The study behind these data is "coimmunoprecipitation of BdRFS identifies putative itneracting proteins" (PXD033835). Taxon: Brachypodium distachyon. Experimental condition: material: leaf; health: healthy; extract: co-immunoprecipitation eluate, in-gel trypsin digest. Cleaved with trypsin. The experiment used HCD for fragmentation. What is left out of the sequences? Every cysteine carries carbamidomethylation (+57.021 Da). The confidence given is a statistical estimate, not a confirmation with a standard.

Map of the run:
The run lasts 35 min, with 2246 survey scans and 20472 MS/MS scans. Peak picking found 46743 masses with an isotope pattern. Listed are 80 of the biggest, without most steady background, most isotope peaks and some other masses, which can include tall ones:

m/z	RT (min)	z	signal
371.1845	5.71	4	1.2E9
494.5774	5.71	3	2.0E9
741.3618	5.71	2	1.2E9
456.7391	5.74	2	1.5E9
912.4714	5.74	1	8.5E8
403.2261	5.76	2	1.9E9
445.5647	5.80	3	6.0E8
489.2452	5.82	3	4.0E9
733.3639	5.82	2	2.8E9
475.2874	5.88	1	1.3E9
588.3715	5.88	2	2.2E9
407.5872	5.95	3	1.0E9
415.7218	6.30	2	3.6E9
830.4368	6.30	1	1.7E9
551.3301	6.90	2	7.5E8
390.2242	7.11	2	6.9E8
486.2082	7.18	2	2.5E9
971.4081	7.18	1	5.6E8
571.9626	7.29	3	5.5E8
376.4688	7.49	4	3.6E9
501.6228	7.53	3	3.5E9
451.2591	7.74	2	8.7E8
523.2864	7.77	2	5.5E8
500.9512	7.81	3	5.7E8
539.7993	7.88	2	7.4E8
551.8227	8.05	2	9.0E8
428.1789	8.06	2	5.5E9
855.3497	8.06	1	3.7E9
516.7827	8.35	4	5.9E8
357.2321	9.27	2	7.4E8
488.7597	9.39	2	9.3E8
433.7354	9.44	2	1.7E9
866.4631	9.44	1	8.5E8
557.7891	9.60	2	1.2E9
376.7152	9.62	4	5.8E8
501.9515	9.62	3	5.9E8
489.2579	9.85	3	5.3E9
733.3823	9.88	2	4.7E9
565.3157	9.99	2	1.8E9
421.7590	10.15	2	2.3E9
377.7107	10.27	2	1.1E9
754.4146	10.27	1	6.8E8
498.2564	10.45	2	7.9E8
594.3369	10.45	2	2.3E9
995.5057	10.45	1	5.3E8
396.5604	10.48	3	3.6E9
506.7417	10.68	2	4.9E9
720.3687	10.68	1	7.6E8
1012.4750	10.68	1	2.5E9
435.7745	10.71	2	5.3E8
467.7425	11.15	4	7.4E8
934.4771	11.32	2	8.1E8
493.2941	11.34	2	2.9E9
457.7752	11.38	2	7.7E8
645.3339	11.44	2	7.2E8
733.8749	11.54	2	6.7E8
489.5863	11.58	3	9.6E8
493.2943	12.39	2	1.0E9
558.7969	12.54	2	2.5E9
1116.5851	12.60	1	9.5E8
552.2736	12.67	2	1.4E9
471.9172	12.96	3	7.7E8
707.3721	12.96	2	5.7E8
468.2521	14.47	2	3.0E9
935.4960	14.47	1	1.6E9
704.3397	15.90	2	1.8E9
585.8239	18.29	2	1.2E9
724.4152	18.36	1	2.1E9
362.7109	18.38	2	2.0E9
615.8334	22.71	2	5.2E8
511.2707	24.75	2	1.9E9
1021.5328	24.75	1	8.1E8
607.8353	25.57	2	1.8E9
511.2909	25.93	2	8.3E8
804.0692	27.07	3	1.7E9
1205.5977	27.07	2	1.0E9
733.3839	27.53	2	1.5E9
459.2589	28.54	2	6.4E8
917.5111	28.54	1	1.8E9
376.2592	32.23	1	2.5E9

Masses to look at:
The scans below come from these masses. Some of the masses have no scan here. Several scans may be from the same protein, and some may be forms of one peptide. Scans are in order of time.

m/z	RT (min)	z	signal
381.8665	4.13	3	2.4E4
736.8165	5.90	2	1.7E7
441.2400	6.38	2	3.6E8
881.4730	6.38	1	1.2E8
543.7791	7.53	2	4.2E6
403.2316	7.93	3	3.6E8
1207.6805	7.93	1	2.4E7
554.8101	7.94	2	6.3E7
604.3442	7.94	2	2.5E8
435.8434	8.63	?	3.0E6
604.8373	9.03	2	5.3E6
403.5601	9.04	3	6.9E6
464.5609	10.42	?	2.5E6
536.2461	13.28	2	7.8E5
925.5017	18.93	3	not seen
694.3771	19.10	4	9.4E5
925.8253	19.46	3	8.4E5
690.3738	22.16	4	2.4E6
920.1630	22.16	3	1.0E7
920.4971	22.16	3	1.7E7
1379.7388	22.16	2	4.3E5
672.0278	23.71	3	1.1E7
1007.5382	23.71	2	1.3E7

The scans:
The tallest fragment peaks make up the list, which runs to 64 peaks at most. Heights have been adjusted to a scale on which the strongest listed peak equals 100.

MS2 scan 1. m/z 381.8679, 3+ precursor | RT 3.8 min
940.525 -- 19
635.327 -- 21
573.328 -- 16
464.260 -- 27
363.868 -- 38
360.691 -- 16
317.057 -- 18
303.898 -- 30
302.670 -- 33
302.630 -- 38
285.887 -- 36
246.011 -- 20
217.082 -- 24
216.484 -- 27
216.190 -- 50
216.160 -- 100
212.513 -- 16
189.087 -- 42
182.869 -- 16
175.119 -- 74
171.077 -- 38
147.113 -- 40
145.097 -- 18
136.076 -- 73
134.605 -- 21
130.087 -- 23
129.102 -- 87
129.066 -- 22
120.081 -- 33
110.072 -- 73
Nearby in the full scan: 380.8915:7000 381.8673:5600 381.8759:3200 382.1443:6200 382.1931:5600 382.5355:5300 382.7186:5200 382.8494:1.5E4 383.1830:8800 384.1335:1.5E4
Fragment matches: no assignments
Sequences that fit: unknown

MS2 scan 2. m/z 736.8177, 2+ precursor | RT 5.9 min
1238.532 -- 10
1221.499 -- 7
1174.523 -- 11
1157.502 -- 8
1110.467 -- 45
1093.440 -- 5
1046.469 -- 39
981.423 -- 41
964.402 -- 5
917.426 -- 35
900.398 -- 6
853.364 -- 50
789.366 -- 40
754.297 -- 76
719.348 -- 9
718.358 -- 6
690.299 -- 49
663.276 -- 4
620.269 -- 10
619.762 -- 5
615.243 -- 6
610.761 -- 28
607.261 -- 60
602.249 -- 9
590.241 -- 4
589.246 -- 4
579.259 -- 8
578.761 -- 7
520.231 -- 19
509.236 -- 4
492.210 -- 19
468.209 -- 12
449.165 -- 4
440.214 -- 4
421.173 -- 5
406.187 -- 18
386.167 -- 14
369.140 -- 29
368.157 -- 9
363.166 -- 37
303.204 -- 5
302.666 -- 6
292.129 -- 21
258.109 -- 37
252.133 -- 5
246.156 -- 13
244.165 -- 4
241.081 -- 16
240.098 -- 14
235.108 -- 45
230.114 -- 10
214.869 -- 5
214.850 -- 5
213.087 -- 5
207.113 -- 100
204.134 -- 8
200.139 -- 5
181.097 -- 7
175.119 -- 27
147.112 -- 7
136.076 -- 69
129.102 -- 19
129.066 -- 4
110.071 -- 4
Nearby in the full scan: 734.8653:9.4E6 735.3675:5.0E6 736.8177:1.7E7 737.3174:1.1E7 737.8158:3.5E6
Fragment matches: 136.076 (immonium Y); 175.119 (y1); 207.113 (a2); 230.114 (int. QE-CO); 235.108 (b2); 240.098 (int. QE-H2O); 246.156 (y2); 258.109 (int. QE); 292.129 (int. YQ); 363.166 (b3); 368.157 (int. QEQ-H2O); 369.140 (y6-NH3(2+)); 386.167 (int. QEQ); 406.187 (y3); 421.173 (int. YQE); 492.210 (b4); 520.231 (y4); 589.246 (y5-H2O); 590.241 (y5-NH3); 607.261 (y5); 610.761 (y10-H2O(2+)); 619.762 (y10(2+)); 620.269 (b5); 690.299 (y6-CH4SO); 754.297 (y6); 789.366 (y7-CH4SO); 853.364 (y7); 917.426 (y8-CH4SO); 964.402 (y8-NH3); 981.423 (y8); 1046.469 (y9-CH4SO); 1093.440 (y9-NH3); 1110.467 (y9); 1174.523 (y10-CH4SO); 1221.499 (y10-NH3); 1238.532 (y10)
Sequences that fit:
1) AYQEQVM(+15.99)SNCAR (secure, 99%)
Protein: Serine hydroxymethyltransferase (LOC100843106, I1GNI8)

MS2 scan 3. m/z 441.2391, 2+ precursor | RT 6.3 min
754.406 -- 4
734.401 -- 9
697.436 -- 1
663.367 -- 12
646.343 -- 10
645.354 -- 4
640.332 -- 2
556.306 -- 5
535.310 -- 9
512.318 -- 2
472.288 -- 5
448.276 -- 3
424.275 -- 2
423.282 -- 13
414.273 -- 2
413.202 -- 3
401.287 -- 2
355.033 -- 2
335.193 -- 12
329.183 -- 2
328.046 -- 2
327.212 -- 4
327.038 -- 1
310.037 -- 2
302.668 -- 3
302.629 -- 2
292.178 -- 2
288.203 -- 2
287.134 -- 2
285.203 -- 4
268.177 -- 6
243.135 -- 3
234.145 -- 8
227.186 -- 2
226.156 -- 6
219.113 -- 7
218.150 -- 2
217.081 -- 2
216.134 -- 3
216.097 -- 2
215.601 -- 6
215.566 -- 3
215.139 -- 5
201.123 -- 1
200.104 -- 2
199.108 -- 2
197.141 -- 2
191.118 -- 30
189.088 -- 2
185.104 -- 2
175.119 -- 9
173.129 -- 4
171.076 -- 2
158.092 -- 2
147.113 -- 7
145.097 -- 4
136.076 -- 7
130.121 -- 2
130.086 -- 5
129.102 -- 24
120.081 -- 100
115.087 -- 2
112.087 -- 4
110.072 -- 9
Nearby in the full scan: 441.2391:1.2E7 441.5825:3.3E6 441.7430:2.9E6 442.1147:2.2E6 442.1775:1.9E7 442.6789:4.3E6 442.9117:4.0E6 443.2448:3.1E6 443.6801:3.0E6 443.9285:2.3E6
Fragment matches: 120.081 (immonium F); 129.102 (y1-H2O); 130.086 (y1-NH3); 147.113 (y1); 171.076 (int. TS-H2O); 173.129 (int. SL-CO); 189.088 (int. TS); 191.118 (a2); 200.104 (int. AQ); 201.123 (int. SL); 215.139 (int. LT); 216.097 (int. QS); 216.134 (y2-H2O); 219.113 (b2); 234.145 (y2); 287.134 (int. AQS); 329.183 (int. QSL); 335.193 (y3); 448.276 (y4); 535.310 (y5); 645.354 (y6-H2O); 646.343 (y6-NH3); 663.367 (y6); 734.401 (y7)
Sequences that fit:
1) FAQSLTSK (secure, 99%)
Protein: Serine hydroxymethyltransferase (LOC100843106, I1GNI8)

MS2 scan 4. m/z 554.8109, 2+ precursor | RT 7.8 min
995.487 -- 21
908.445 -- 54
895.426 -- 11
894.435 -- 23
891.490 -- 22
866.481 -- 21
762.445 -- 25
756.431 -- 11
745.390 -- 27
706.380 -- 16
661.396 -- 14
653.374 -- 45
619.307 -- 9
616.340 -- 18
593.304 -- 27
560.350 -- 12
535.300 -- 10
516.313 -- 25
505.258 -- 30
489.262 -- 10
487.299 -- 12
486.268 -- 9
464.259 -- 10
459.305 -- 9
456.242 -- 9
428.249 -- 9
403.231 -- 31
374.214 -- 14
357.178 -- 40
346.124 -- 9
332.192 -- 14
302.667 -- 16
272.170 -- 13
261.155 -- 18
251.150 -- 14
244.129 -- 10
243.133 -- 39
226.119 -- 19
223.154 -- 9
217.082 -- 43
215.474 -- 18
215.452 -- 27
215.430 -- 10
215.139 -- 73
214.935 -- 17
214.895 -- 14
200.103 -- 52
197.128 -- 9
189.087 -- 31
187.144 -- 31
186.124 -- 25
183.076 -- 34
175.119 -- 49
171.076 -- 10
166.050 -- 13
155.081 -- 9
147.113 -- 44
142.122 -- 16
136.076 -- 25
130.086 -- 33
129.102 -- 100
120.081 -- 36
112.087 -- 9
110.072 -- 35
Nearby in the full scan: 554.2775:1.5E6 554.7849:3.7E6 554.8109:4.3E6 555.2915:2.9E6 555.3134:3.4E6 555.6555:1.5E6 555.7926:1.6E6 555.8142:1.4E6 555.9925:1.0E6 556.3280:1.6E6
Fragment matches: 110.072 (immonium H); 129.102 (y1-H2O); 130.086 (y1-NH3); 147.113 (y1); 215.139 (a2); 243.133 (b2); 244.129 (y2-NH3); 261.155 (y2); 332.192 (y3); 357.178 (b3); 403.231 (y4); 428.249 (a4); 456.242 (b4); 464.259 (int. NVHI); 489.262 (y9-H2O(2+)); 516.313 (y5); 593.304 (b5); 653.374 (y6); 706.380 (b6); 866.481 (y8)
Sequences that fit:
1) LENVHIAANK (secure, 99%)
Protein: Serine hydroxymethyltransferase (LOC100843106, I1GNI8)

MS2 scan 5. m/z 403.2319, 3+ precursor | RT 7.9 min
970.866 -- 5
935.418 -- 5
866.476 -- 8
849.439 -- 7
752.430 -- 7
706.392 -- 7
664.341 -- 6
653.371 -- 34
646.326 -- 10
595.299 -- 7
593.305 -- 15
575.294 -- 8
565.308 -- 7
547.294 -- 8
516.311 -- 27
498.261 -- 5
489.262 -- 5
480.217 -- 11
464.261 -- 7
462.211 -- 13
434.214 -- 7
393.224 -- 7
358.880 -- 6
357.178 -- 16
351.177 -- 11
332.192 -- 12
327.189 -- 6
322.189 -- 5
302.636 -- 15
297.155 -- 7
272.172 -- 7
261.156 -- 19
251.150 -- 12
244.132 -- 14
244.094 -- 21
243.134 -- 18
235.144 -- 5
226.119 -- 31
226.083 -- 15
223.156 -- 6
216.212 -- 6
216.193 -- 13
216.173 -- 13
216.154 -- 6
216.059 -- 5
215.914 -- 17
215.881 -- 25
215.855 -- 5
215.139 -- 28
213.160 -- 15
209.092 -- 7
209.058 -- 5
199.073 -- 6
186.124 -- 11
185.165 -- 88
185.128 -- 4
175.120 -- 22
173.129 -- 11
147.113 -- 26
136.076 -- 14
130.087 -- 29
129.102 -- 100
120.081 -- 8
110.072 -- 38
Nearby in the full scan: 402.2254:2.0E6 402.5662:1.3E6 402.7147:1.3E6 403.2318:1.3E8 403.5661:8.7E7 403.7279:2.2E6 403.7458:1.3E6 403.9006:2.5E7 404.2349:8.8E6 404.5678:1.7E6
Relative to scan 4, this peptide measures about 99.07 Da heavier. The two peak together, so the shorter may have broken off the longer in the ion source. The peaks in common include that scan's y1, y2, y3, y5, y6 and y8.
Fragment matches: 110.072 (immonium H); 129.102 (y1-H2O); 130.087 (y1-NH3); 147.113 (y1); 185.165 (a2); 213.160 (b2); 244.132 (y2-NH3); 261.156 (y2); 322.189 (int. HIA); 327.189 (y6(2+)); 332.192 (y3); 351.177 (int. NVH); 357.178 (int. LEN); 393.224 (int. HIAA); 464.261 (int. NVHI); 480.217 (int. ENVH); 489.262 (y9-H2O(2+)); 498.261 (y9(2+)); 516.311 (y5); 653.371 (y6); 752.430 (y7); 866.476 (y8)
Sequences that fit:
1) VLENVHIAANK (secure, 99%)
Protein: Serine hydroxymethyltransferase (LOC100843106, I1GNI8)

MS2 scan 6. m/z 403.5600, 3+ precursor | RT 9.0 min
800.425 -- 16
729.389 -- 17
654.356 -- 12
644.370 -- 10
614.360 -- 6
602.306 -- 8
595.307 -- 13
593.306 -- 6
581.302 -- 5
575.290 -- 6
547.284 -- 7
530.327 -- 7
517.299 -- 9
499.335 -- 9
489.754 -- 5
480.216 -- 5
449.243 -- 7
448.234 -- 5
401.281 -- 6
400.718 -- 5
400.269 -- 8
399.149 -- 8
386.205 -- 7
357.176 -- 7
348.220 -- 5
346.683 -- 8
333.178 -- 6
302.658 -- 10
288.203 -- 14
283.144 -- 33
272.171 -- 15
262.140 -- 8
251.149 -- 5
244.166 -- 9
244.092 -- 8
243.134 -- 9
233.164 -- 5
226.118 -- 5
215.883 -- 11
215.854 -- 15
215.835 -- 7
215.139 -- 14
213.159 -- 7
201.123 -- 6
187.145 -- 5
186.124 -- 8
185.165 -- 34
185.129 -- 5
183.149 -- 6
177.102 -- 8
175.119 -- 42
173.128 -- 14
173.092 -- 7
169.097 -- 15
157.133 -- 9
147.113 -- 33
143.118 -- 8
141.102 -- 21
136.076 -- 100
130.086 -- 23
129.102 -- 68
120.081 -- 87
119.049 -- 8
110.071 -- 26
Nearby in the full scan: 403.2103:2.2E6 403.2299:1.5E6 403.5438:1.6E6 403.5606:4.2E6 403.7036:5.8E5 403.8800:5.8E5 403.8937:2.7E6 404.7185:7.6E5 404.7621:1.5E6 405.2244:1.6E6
Relative to scan 5, this peptide measures about 0.98 Da heavier. Recurring here: that scan's b2 and y1. Moved by the same mass: that scan's y2 to 262.140, y3 to 333.178, y5 to 517.299, y6 to 654.356.
Fragment matches: 110.071 (immonium H); 129.102 (y1-H2O); 130.086 (y1-NH3); 147.113 (y1); 185.165 (a2); 213.159 (b2); 262.140 (y2); 333.178 (y3); 386.205 (y4-H2O); 489.754 (y9-H2O(2+)); 517.299 (y5); 654.356 (y6)
Sequences that fit:
1) VLENVHIAAN(+0.98)K (probable, 85%)
Protein: Serine hydroxymethyltransferase (LOC100843106, I1GNI8)

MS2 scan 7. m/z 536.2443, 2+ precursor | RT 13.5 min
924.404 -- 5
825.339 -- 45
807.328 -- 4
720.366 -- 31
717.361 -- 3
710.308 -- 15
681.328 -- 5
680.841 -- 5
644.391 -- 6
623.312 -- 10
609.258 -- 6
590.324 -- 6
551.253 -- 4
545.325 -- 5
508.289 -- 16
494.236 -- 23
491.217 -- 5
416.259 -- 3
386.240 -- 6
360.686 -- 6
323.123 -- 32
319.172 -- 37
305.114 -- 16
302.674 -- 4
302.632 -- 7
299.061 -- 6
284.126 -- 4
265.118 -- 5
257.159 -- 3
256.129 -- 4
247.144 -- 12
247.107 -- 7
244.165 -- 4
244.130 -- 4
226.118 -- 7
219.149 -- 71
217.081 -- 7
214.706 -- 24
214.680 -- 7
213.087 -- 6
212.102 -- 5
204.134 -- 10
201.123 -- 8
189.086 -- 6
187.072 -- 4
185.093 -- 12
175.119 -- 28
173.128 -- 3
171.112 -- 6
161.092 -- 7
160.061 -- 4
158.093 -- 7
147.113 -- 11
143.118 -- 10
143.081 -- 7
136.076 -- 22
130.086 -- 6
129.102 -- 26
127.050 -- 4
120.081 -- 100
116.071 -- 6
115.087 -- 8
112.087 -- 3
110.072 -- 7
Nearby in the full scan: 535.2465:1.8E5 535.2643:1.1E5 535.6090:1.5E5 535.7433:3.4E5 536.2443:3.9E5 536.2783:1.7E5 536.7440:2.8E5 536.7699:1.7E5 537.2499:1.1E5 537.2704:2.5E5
Fragment matches: 112.087 (immonium R-NH3); 120.081 (immonium F); 219.149 (a2); 247.144 (b2); 494.236 (y4); 609.258 (y5); 710.308 (y6); 807.328 (y7-H2O); 825.339 (y7); 924.404 (y8)
Sequences that fit:
1) FVDTDGRFD (probable, 90%)
Protein: Alpha/beta hydrolase fold-3 domain-containing protein (BRADI_1g56870v3, A0A2K2DRX4)

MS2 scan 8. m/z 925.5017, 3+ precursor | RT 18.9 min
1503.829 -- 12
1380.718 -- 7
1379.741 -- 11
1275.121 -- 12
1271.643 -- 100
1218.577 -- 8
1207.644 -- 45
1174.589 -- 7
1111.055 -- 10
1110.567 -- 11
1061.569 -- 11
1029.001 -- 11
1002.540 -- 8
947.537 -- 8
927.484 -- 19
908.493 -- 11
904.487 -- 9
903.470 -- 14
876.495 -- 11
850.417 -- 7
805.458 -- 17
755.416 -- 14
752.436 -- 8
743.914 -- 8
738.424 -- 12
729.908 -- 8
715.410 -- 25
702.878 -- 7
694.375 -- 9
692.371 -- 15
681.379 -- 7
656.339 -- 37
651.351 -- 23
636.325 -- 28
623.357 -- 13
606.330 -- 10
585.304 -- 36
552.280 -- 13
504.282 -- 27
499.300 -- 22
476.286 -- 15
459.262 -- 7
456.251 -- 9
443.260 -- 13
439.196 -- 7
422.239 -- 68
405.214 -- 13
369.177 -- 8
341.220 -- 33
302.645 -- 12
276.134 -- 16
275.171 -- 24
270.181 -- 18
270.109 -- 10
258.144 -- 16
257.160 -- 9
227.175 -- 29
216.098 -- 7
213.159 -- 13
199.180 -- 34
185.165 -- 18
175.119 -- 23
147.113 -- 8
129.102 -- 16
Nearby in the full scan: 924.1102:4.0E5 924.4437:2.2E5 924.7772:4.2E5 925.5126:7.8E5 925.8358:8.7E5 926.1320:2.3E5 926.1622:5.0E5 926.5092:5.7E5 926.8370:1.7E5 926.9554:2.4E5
Fragment matches: 175.119 (y1); 185.165 (a2); 213.159 (b2); 258.144 (int. VSA); 270.109 (int. PGD); 369.177 (int. VPGD); 443.260 (int. KNTV); 456.251 (b4); 499.300 (y5); 636.325 (y13(2+)); 692.371 (b6); 694.375 (b13-NH3(2+)); 702.878 (b13(2+)); 743.914 (b14-NH3(2+)); 805.458 (b7); 876.495 (b8); 903.470 (y9); 947.537 (b9); 1002.540 (y10); 1061.569 (b10); 1174.589 (y12); 1207.644 (y13-CH4SO); 1271.643 (y13); 1503.829 (b14)
Sequences that fit:
1) VLENVHIAANKNTVPGDVSAM(+15.99)VPGGIR (probable, 90%)
Protein: Serine hydroxymethyltransferase (LOC100843106, I1GNI8)

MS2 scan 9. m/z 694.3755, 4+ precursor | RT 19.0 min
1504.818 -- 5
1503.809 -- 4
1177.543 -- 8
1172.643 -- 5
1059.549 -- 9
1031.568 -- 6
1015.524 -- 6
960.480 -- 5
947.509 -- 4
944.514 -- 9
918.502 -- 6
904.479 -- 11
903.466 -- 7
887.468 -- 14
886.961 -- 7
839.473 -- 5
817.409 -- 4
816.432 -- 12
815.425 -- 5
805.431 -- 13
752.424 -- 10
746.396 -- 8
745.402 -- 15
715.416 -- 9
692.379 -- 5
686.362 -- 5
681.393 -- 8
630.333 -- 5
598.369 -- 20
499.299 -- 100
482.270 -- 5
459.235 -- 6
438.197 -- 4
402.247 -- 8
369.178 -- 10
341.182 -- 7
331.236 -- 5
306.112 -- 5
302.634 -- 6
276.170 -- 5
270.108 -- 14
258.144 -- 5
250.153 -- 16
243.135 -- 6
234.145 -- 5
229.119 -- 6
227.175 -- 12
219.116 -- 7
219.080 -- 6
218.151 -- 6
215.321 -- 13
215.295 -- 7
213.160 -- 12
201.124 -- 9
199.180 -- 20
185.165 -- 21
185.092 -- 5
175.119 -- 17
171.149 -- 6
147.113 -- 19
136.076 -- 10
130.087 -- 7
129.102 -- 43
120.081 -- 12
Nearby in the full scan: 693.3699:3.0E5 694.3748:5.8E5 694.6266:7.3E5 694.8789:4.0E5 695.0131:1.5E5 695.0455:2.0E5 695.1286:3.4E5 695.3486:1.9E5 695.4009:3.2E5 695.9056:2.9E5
The same neutral mass as scan 8, in a different charge state and at about the same time. Shared peaks include scan 8's b2, b6, b14, y1, y5 and y9.
Fragment matches: 175.119 (y1); 185.165 (a2); 213.160 (b2); 250.153 (y5(2+)); 258.144 (int. VSA); 270.108 (int. PGD); 306.112 (int. SAM(+15.99)); 369.178 (int. VPGD); 402.247 (y4); 482.270 (y5-NH3); 499.299 (y5); 598.369 (y6); 692.379 (b6); 745.402 (y7); 752.424 (b14(2+)); 816.432 (y8); 839.473 (y9-CH4SO); 886.961 (b17(2+)); 887.468 (b17(2+) isotope); 903.466 (y9); 1015.524 (b20(2+)); 1172.643 (b11-NH3); 1503.809 (b14); 1504.818 (b14 isotope)
Sequences that fit:
1) VLENVHIAANKNTVPGDVSAM(+15.99)VPGGIR (probable, 90%)
Protein: Serine hydroxymethyltransferase (LOC100843106, I1GNI8)

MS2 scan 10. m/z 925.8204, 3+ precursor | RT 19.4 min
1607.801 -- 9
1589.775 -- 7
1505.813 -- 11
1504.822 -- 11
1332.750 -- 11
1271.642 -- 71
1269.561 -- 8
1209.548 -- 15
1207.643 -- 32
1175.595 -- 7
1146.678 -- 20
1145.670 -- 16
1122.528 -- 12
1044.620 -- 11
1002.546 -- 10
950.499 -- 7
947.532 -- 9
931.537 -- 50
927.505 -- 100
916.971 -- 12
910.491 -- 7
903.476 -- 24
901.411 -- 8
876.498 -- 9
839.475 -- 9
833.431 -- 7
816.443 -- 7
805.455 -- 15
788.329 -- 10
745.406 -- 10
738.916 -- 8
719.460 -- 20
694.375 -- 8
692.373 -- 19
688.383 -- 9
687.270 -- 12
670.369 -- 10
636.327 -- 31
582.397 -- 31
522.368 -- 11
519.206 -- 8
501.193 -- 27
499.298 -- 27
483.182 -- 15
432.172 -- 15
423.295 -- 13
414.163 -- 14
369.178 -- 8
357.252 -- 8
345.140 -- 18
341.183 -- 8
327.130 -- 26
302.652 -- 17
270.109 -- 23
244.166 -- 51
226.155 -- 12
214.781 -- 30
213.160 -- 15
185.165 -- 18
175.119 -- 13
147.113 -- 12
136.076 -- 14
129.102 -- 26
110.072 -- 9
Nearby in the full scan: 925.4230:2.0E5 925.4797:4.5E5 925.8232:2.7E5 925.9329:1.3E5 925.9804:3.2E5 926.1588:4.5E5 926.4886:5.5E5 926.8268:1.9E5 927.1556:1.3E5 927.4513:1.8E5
Compared with scan 8, this peptide measures about 0.96 Da heavier. Recurring here: that scan's b8, b9, y1, y5, y9, y10, y13 and y13(2+).
Fragment matches: 110.072 (immonium H); 175.119 (y1); 185.165 (a2); 213.160 (b2); 270.109 (int. PGD); 369.178 (int. VPGD); 499.298 (y5); 636.327 (y13(2+)); 692.373 (b6); 694.375 (b13-H2O(2+)); 745.406 (y7); 805.455 (b7); 816.443 (y8); 839.475 (y9-CH4SO); 876.498 (b8); 903.476 (y9); 947.532 (b9); 950.499 (y19(2+)); 1002.546 (y10); 1207.643 (y13-CH4SO); 1271.642 (y13); 1504.822 (b14); 1505.813 (b14 isotope)
Sequences that fit:
1) VLENVHIAANKN(+0.98)TVPGDVSAM(+15.99)VPGGIR (uncertain, 60%)
2) VLENVHIAAN(+0.98)KNTVPGDVSAM(+15.99)VPGGIR (outside chance, 30%)
The fragments leave the site open.
Protein: Serine hydroxymethyltransferase (LOC100843106, I1GNI8)

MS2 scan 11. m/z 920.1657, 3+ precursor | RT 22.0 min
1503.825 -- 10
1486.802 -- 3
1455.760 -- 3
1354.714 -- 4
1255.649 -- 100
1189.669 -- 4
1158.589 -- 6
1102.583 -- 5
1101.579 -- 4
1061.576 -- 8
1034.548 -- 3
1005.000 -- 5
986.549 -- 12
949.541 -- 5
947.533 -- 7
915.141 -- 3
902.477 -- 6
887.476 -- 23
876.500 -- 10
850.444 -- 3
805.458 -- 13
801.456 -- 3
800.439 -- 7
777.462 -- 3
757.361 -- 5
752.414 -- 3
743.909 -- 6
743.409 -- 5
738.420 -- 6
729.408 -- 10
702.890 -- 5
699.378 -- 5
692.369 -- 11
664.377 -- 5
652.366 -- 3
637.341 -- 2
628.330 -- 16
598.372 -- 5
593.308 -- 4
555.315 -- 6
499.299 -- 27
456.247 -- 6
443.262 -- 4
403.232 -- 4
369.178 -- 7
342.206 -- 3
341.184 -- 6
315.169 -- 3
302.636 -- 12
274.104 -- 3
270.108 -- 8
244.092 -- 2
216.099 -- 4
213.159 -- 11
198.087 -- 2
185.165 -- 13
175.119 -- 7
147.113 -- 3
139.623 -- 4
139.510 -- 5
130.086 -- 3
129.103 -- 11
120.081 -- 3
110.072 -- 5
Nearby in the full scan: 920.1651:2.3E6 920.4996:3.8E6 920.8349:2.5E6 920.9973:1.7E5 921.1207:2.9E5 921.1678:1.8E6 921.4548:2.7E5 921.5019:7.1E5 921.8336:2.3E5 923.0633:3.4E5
Relative to scan 9, this peptide measures about 16.00 Da lighter. Shared peaks include that scan's b2, b6, b14, b14(2+), y1, y5 and y6. Shifted by that mass: scan 9's y7 to 729.408, y8 to 800.439, y9 to 887.476.
Fragment matches: 110.072 (immonium H); 175.119 (y1); 185.165 (a2); 198.087 (int. NT-H2O); 213.159 (b2); 216.099 (int. NT); 244.092 (int. EN); 270.108 (int. PGD); 315.169 (int. NTV); 342.206 (b3); 369.178 (int. VPGD); 403.232 (b7(2+)); 443.262 (int. KNTV); 456.247 (b4); 499.299 (y5); 555.315 (b5); 598.372 (y6); 628.330 (y13(2+)); 652.366 (b12(2+)); 664.377 (a6); 692.369 (b6); 702.890 (b13(2+)); 729.408 (y7); 743.409 (b14-H2O(2+)); 743.909 (b14-NH3(2+)); 752.414 (b14(2+)); 777.462 (a7); 800.439 (y8); 805.458 (b7); 876.500 (b8); 887.476 (y9); 947.533 (b9); 986.549 (y10); 1061.576 (b10); 1101.579 (y11); 1102.583 (y22(2+)); 1158.589 (y12); 1189.669 (b11); 1255.649 (y13); 1354.714 (y14); 1455.760 (y15); 1486.802 (b14-NH3); 1503.825 (b14)
Sequences that fit:
1) VLENVHIAANKNTVPGDVSAMVPGGIR (secure, 99%)
Protein: Serine hydroxymethyltransferase (LOC100843106, I1GNI8)

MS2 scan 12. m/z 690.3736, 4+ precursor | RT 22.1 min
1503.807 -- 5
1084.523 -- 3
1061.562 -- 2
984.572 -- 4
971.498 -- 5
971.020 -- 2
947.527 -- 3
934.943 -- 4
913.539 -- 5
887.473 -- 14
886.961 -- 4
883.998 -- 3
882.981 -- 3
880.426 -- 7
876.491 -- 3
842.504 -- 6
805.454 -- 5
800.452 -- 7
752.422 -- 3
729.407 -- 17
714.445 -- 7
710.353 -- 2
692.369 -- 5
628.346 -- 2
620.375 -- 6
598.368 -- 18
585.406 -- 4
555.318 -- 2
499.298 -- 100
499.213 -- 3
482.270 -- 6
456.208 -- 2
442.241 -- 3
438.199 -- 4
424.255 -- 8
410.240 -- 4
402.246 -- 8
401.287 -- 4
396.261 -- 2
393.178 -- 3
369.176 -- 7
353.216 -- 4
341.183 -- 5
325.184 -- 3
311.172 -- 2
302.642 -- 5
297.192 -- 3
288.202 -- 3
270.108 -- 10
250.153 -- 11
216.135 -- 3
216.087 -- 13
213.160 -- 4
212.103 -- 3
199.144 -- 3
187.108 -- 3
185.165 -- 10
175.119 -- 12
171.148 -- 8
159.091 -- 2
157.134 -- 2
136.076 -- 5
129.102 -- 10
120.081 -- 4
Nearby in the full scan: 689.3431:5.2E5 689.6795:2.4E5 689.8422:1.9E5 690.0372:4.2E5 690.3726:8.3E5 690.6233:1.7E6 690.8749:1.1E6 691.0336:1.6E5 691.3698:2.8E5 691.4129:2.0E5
The same neutral mass as scan 11, in a different charge state and at about the same time. Recurring here: that scan's b14, b14(2+), y1, y5, y6, y7, y8 and y9.
Fragment matches: 175.119 (y1); 185.165 (a2); 187.108 (int. VS); 212.103 (int. PGG); 213.160 (b2); 250.153 (y5(2+)); 270.108 (int. PGD); 288.202 (y2); 311.172 (int. VPGG); 325.184 (int. PGGI); 369.176 (int. VPGD); 402.246 (y4); 456.208 (int. PGDVS); 482.270 (y5-NH3); 499.298 (y5); 555.318 (b5); 598.368 (y6); 692.369 (b6); 729.407 (y7); 752.422 (b14(2+)); 800.452 (y8); 805.454 (b7); 876.491 (b8); 886.961 (b17(2+)); 887.473 (y9); 947.527 (b9); 971.020 (b19-H2O(2+)); 971.498 (b19-NH3(2+)); 1061.562 (b10); 1503.807 (b14)
Sequences that fit:
1) VLENVHIAANKNTVPGDVSAMVPGGIR (secure, 99%)
Protein: Serine hydroxymethyltransferase (LOC100843106, I1GNI8)

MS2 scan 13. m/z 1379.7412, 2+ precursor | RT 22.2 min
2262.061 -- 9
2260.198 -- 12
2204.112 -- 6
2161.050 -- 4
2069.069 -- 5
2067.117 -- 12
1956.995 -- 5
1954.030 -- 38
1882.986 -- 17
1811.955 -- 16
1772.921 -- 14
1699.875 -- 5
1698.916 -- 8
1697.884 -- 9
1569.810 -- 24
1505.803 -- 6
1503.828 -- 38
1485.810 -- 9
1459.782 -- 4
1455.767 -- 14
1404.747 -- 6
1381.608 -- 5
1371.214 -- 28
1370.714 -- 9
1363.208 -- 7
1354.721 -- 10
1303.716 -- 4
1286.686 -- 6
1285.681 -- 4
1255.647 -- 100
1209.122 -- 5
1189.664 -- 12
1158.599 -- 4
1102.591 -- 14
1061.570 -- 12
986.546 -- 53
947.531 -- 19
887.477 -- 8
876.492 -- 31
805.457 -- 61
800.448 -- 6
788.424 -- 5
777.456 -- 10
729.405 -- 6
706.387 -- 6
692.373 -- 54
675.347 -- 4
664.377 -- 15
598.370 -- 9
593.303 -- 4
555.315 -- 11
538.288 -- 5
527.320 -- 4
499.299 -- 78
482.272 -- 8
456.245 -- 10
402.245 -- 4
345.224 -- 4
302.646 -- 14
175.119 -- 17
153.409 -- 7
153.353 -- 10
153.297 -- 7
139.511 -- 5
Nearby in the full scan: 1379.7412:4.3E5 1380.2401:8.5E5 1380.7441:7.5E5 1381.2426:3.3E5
The same neutral mass as scan 12, in a different charge state and at about the same time. Recurring here: scan 12's b14, y1, y4, y5, y6, y7, y8 and y9.
Fragment matches: 175.119 (y1); 345.224 (y3); 402.245 (y4); 456.245 (b4); 482.272 (y5-NH3); 499.299 (y5); 527.320 (a5); 538.288 (b5-NH3); 555.315 (b5); 598.370 (y6); 664.377 (a6); 675.347 (b6-NH3); 692.373 (b6); 729.405 (y7); 777.456 (a7); 788.424 (b7-NH3); 800.448 (y8); 805.457 (b7); 876.492 (b8); 887.477 (y9); 947.531 (b9); 986.546 (y10); 1061.570 (b10); 1102.591 (y22(2+)); 1158.599 (y12); 1189.664 (b11); 1209.122 (y24(2+)); 1255.647 (y13); 1285.681 (b12-H2O); 1286.686 (b12-NH3); 1303.716 (b12); 1354.721 (y14); 1370.714 (precursor-H2O(2+)); 1371.214 (precursor-NH3(2+)); 1404.747 (b13); 1455.767 (y15); 1485.810 (b14-H2O); 1503.828 (b14); 1569.810 (y16); 1697.884 (y17); 1772.921 (b17); 1811.955 (y18); 1882.986 (y19); 1954.030 (y20); 2067.117 (y21); 2260.198 (b22)
Sequences that fit:
1) VLENVHIAANKNTVPGDVSAMVPGGIR (secure, 99%)
Protein: Serine hydroxymethyltransferase (LOC100843106, I1GNI8)

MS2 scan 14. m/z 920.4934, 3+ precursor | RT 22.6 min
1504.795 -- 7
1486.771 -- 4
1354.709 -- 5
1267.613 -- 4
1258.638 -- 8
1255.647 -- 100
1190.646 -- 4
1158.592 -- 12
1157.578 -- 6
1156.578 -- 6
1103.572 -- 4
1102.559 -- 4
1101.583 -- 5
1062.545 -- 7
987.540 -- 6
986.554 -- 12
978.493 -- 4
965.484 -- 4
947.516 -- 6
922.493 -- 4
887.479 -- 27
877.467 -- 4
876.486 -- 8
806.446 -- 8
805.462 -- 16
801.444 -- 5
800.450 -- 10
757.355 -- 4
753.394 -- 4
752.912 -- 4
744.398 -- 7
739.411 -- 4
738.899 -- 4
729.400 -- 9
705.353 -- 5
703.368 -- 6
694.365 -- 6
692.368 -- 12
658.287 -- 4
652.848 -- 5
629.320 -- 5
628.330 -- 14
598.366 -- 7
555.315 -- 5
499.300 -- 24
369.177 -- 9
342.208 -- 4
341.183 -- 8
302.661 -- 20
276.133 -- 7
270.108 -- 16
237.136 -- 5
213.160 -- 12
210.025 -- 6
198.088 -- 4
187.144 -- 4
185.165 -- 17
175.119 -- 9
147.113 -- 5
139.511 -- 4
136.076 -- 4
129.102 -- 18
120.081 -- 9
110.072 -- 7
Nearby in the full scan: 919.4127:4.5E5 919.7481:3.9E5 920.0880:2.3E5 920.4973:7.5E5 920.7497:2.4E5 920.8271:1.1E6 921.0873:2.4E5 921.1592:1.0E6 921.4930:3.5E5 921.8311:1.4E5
Compared with scan 11, the neutral mass is about 0.98 Da heavier. Shared peaks include that scan's y8, y9, y10, y11, y12, y13, y13(2+) and y14. Shifted by that mass, divided by the ion's charge: scan 11's b10 to 1062.545, b11 to 1190.646, b12(2+) to 652.848, b13(2+) to 703.368, b14 to 1504.795.
Fragment matches: 110.072 (immonium H); 175.119 (y1); 185.165 (a2); 213.160 (b2); 237.136 (int. VH); 270.108 (int. PGD); 342.208 (b3); 369.177 (int. VPGD); 499.300 (y5); 555.315 (b5); 598.366 (y6); 628.330 (y13(2+)); 652.848 (b12(2+)); 692.368 (b6); 694.365 (b13-H2O(2+)); 703.368 (b13(2+)); 729.400 (y7); 744.398 (b14-NH3(2+)); 752.912 (b14(2+)); 800.450 (y8); 801.444 (b15(2+)); 805.462 (b7); 876.486 (b8); 887.479 (y9); 947.516 (b9); 986.554 (y10); 1062.545 (b10); 1101.583 (y11); 1158.592 (y12); 1190.646 (b11); 1255.647 (y13); 1354.709 (y14); 1504.795 (b14)
Sequences that fit:
1) VLENVHIAAN(+0.98)KNTVPGDVSAMVPGGIR (probable, 90%)
Protein: Serine hydroxymethyltransferase (LOC100843106, I1GNI8)

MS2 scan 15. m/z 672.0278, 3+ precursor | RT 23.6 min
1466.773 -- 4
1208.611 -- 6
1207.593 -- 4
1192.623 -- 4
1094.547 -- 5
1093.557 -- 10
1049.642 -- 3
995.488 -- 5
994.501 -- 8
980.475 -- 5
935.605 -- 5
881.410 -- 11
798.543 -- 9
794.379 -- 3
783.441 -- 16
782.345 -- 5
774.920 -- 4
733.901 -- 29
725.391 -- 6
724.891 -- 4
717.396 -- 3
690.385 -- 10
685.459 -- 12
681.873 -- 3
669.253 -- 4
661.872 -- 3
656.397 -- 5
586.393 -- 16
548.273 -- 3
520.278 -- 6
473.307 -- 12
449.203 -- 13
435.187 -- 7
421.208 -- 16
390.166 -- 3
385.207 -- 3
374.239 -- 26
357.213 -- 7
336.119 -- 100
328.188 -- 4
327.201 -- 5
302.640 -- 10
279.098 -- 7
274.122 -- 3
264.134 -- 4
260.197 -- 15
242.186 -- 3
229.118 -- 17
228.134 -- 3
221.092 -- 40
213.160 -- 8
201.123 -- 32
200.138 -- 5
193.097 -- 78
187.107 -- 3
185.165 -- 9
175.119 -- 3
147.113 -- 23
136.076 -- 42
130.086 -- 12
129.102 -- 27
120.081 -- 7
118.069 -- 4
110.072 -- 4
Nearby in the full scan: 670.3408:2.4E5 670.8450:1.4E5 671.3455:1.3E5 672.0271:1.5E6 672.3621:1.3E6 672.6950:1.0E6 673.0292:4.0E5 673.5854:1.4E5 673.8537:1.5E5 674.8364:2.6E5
Fragment matches: 110.072 (immonium H); 129.102 (y1-H2O); 130.086 (y1-NH3); 136.076 (immonium Y); 147.113 (y1); 185.165 (int. IV-CO); 187.107 (int. VS); 193.097 (a2); 200.138 (int. NL-CO); 201.123 (int. DI-CO); 213.160 (int. IV); 221.092 (b2); 228.134 (int. NL); 229.118 (int. DI); 242.186 (y2-H2O); 260.197 (y2); 279.098 (int. YD); 327.201 (int. LVN); 328.188 (int. DIV); 336.119 (b3); 357.213 (y3-NH3); 374.239 (y3); 421.208 (a4); 449.203 (b4); 473.307 (y4); 520.278 (a5); 548.273 (b5); 586.393 (y5); 661.872 (y12(2+)); 681.873 (y13-NH3(2+)); 685.459 (y6); 690.385 (y13(2+)); 724.891 (y14-H2O(2+)); 725.391 (y14-NH3(2+)); 733.901 (y14(2+)); 774.920 (y15-NH3(2+)); 783.441 (y15(2+)); 798.543 (y7); 935.605 (y8); 1049.642 (y9)
Sequences that fit:
1) GYDIVSGGTDNHLVLVNLK (secure, 99%)
Protein: Serine hydroxymethyltransferase (LOC100843106, I1GNI8)

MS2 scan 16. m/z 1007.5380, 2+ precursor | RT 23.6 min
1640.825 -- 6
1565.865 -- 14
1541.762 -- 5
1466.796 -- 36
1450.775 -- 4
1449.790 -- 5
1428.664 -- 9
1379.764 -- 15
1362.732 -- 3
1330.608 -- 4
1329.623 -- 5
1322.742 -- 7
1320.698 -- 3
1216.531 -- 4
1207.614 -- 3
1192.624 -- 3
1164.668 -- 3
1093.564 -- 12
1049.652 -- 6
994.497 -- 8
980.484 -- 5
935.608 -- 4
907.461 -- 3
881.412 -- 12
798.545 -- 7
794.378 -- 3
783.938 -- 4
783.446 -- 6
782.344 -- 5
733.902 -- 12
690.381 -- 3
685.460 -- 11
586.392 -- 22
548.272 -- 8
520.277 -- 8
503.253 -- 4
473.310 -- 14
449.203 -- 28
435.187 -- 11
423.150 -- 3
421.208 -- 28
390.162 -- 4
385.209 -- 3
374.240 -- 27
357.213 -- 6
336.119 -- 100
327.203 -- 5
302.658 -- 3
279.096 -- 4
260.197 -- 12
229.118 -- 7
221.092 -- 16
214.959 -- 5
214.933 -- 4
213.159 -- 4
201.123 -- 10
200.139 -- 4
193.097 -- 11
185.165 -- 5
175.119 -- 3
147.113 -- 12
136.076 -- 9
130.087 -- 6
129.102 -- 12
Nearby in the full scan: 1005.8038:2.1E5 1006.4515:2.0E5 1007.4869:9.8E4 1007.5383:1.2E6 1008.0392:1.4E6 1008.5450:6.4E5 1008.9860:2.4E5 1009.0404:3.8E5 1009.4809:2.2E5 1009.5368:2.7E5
The same neutral mass as scan 15, in a different charge state and at about the same time. The peaks in common include that scan's y4, y5, y6, y7, y8, y9, y13(2+) and y14(2+).
Fragment matches: 129.102 (y1-H2O); 130.087 (y1-NH3); 136.076 (immonium Y); 147.113 (y1); 185.165 (int. IV-CO); 193.097 (a2); 201.123 (int. DI-CO); 213.159 (int. IV); 221.092 (b2); 229.118 (int. DI); 260.197 (y2); 279.096 (int. YD); 327.203 (int. LVN); 336.119 (b3); 357.213 (y3-NH3); 374.240 (y3); 421.208 (a4); 449.203 (b4); 473.310 (y4); 520.277 (a5); 548.272 (b5); 586.392 (y5); 685.460 (y6); 690.381 (y13(2+)); 733.902 (y14(2+)); 798.545 (y7); 935.608 (y8); 1049.652 (y9); 1164.668 (y10); 1216.531 (b12); 1322.742 (y12); 1362.732 (y13-NH3); 1379.764 (y13); 1428.664 (b14); 1466.796 (y14); 1541.762 (b15); 1565.865 (y15); 1640.825 (b16)
Sequences that fit:
1) GYDIVSGGTDNHLVLVNLK (secure, 99%)
Protein: Serine hydroxymethyltransferase (LOC100843106, I1GNI8)

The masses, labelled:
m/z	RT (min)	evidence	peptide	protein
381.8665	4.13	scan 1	unassigned	-
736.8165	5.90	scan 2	AYQEQVM(+15.99)SNCAR	Serine hydroxymethyltransferase (I1GNI8)
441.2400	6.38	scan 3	FAQSLTSK	Serine hydroxymethyltransferase (I1GNI8)
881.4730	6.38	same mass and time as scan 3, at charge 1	FAQSLTSK	Serine hydroxymethyltransferase (I1GNI8)
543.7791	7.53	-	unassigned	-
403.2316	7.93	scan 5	VLENVHIAANK	Serine hydroxymethyltransferase (I1GNI8)
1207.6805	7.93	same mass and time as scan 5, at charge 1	VLENVHIAANK	Serine hydroxymethyltransferase (I1GNI8)
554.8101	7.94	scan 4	LENVHIAANK	Serine hydroxymethyltransferase (I1GNI8)
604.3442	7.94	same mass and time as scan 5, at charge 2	VLENVHIAANK	Serine hydroxymethyltransferase (I1GNI8)
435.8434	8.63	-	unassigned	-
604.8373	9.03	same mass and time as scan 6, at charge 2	VLENVHIAAN(+0.98)K	Serine hydroxymethyltransferase (I1GNI8)
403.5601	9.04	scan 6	VLENVHIAAN(+0.98)K	Serine hydroxymethyltransferase (I1GNI8)
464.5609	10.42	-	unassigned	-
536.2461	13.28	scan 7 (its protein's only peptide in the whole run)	FVDTDGRFD	Alpha/beta hydrolase fold-3 domain-containing protein (A0A2K2DRX4) (rests on one peptide)
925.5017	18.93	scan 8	VLENVHIAANKNTVPGDVSAM(+15.99)VPGGIR	Serine hydroxymethyltransferase (I1GNI8)
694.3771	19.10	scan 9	VLENVHIAANKNTVPGDVSAM(+15.99)VPGGIR	Serine hydroxymethyltransferase (I1GNI8)
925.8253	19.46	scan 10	VLENVHIAANKN(+0.98)TVPGDVSAM(+15.99)VPGGIR (site uncertain)	Serine hydroxymethyltransferase (I1GNI8)
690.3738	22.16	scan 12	VLENVHIAANKNTVPGDVSAMVPGGIR	Serine hydroxymethyltransferase (I1GNI8)
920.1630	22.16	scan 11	VLENVHIAANKNTVPGDVSAMVPGGIR	Serine hydroxymethyltransferase (I1GNI8)
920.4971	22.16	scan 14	VLENVHIAAN(+0.98)KNTVPGDVSAMVPGGIR	Serine hydroxymethyltransferase (I1GNI8)
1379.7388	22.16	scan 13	VLENVHIAANKNTVPGDVSAMVPGGIR	Serine hydroxymethyltransferase (I1GNI8)
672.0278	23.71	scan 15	GYDIVSGGTDNHLVLVNLK	Serine hydroxymethyltransferase (I1GNI8)
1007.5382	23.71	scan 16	GYDIVSGGTDNHLVLVNLK	Serine hydroxymethyltransferase (I1GNI8)

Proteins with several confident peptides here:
- Scans 2, 3, 4, 5, 6, 8, 9, 10, 11, 12, 13, 14, 15 and 16: 6 peptides of Serine hydroxymethyltransferase (LOC100843106, I1GNI8). These scans cover residues 350-388 and 400-426 of its 514 residues.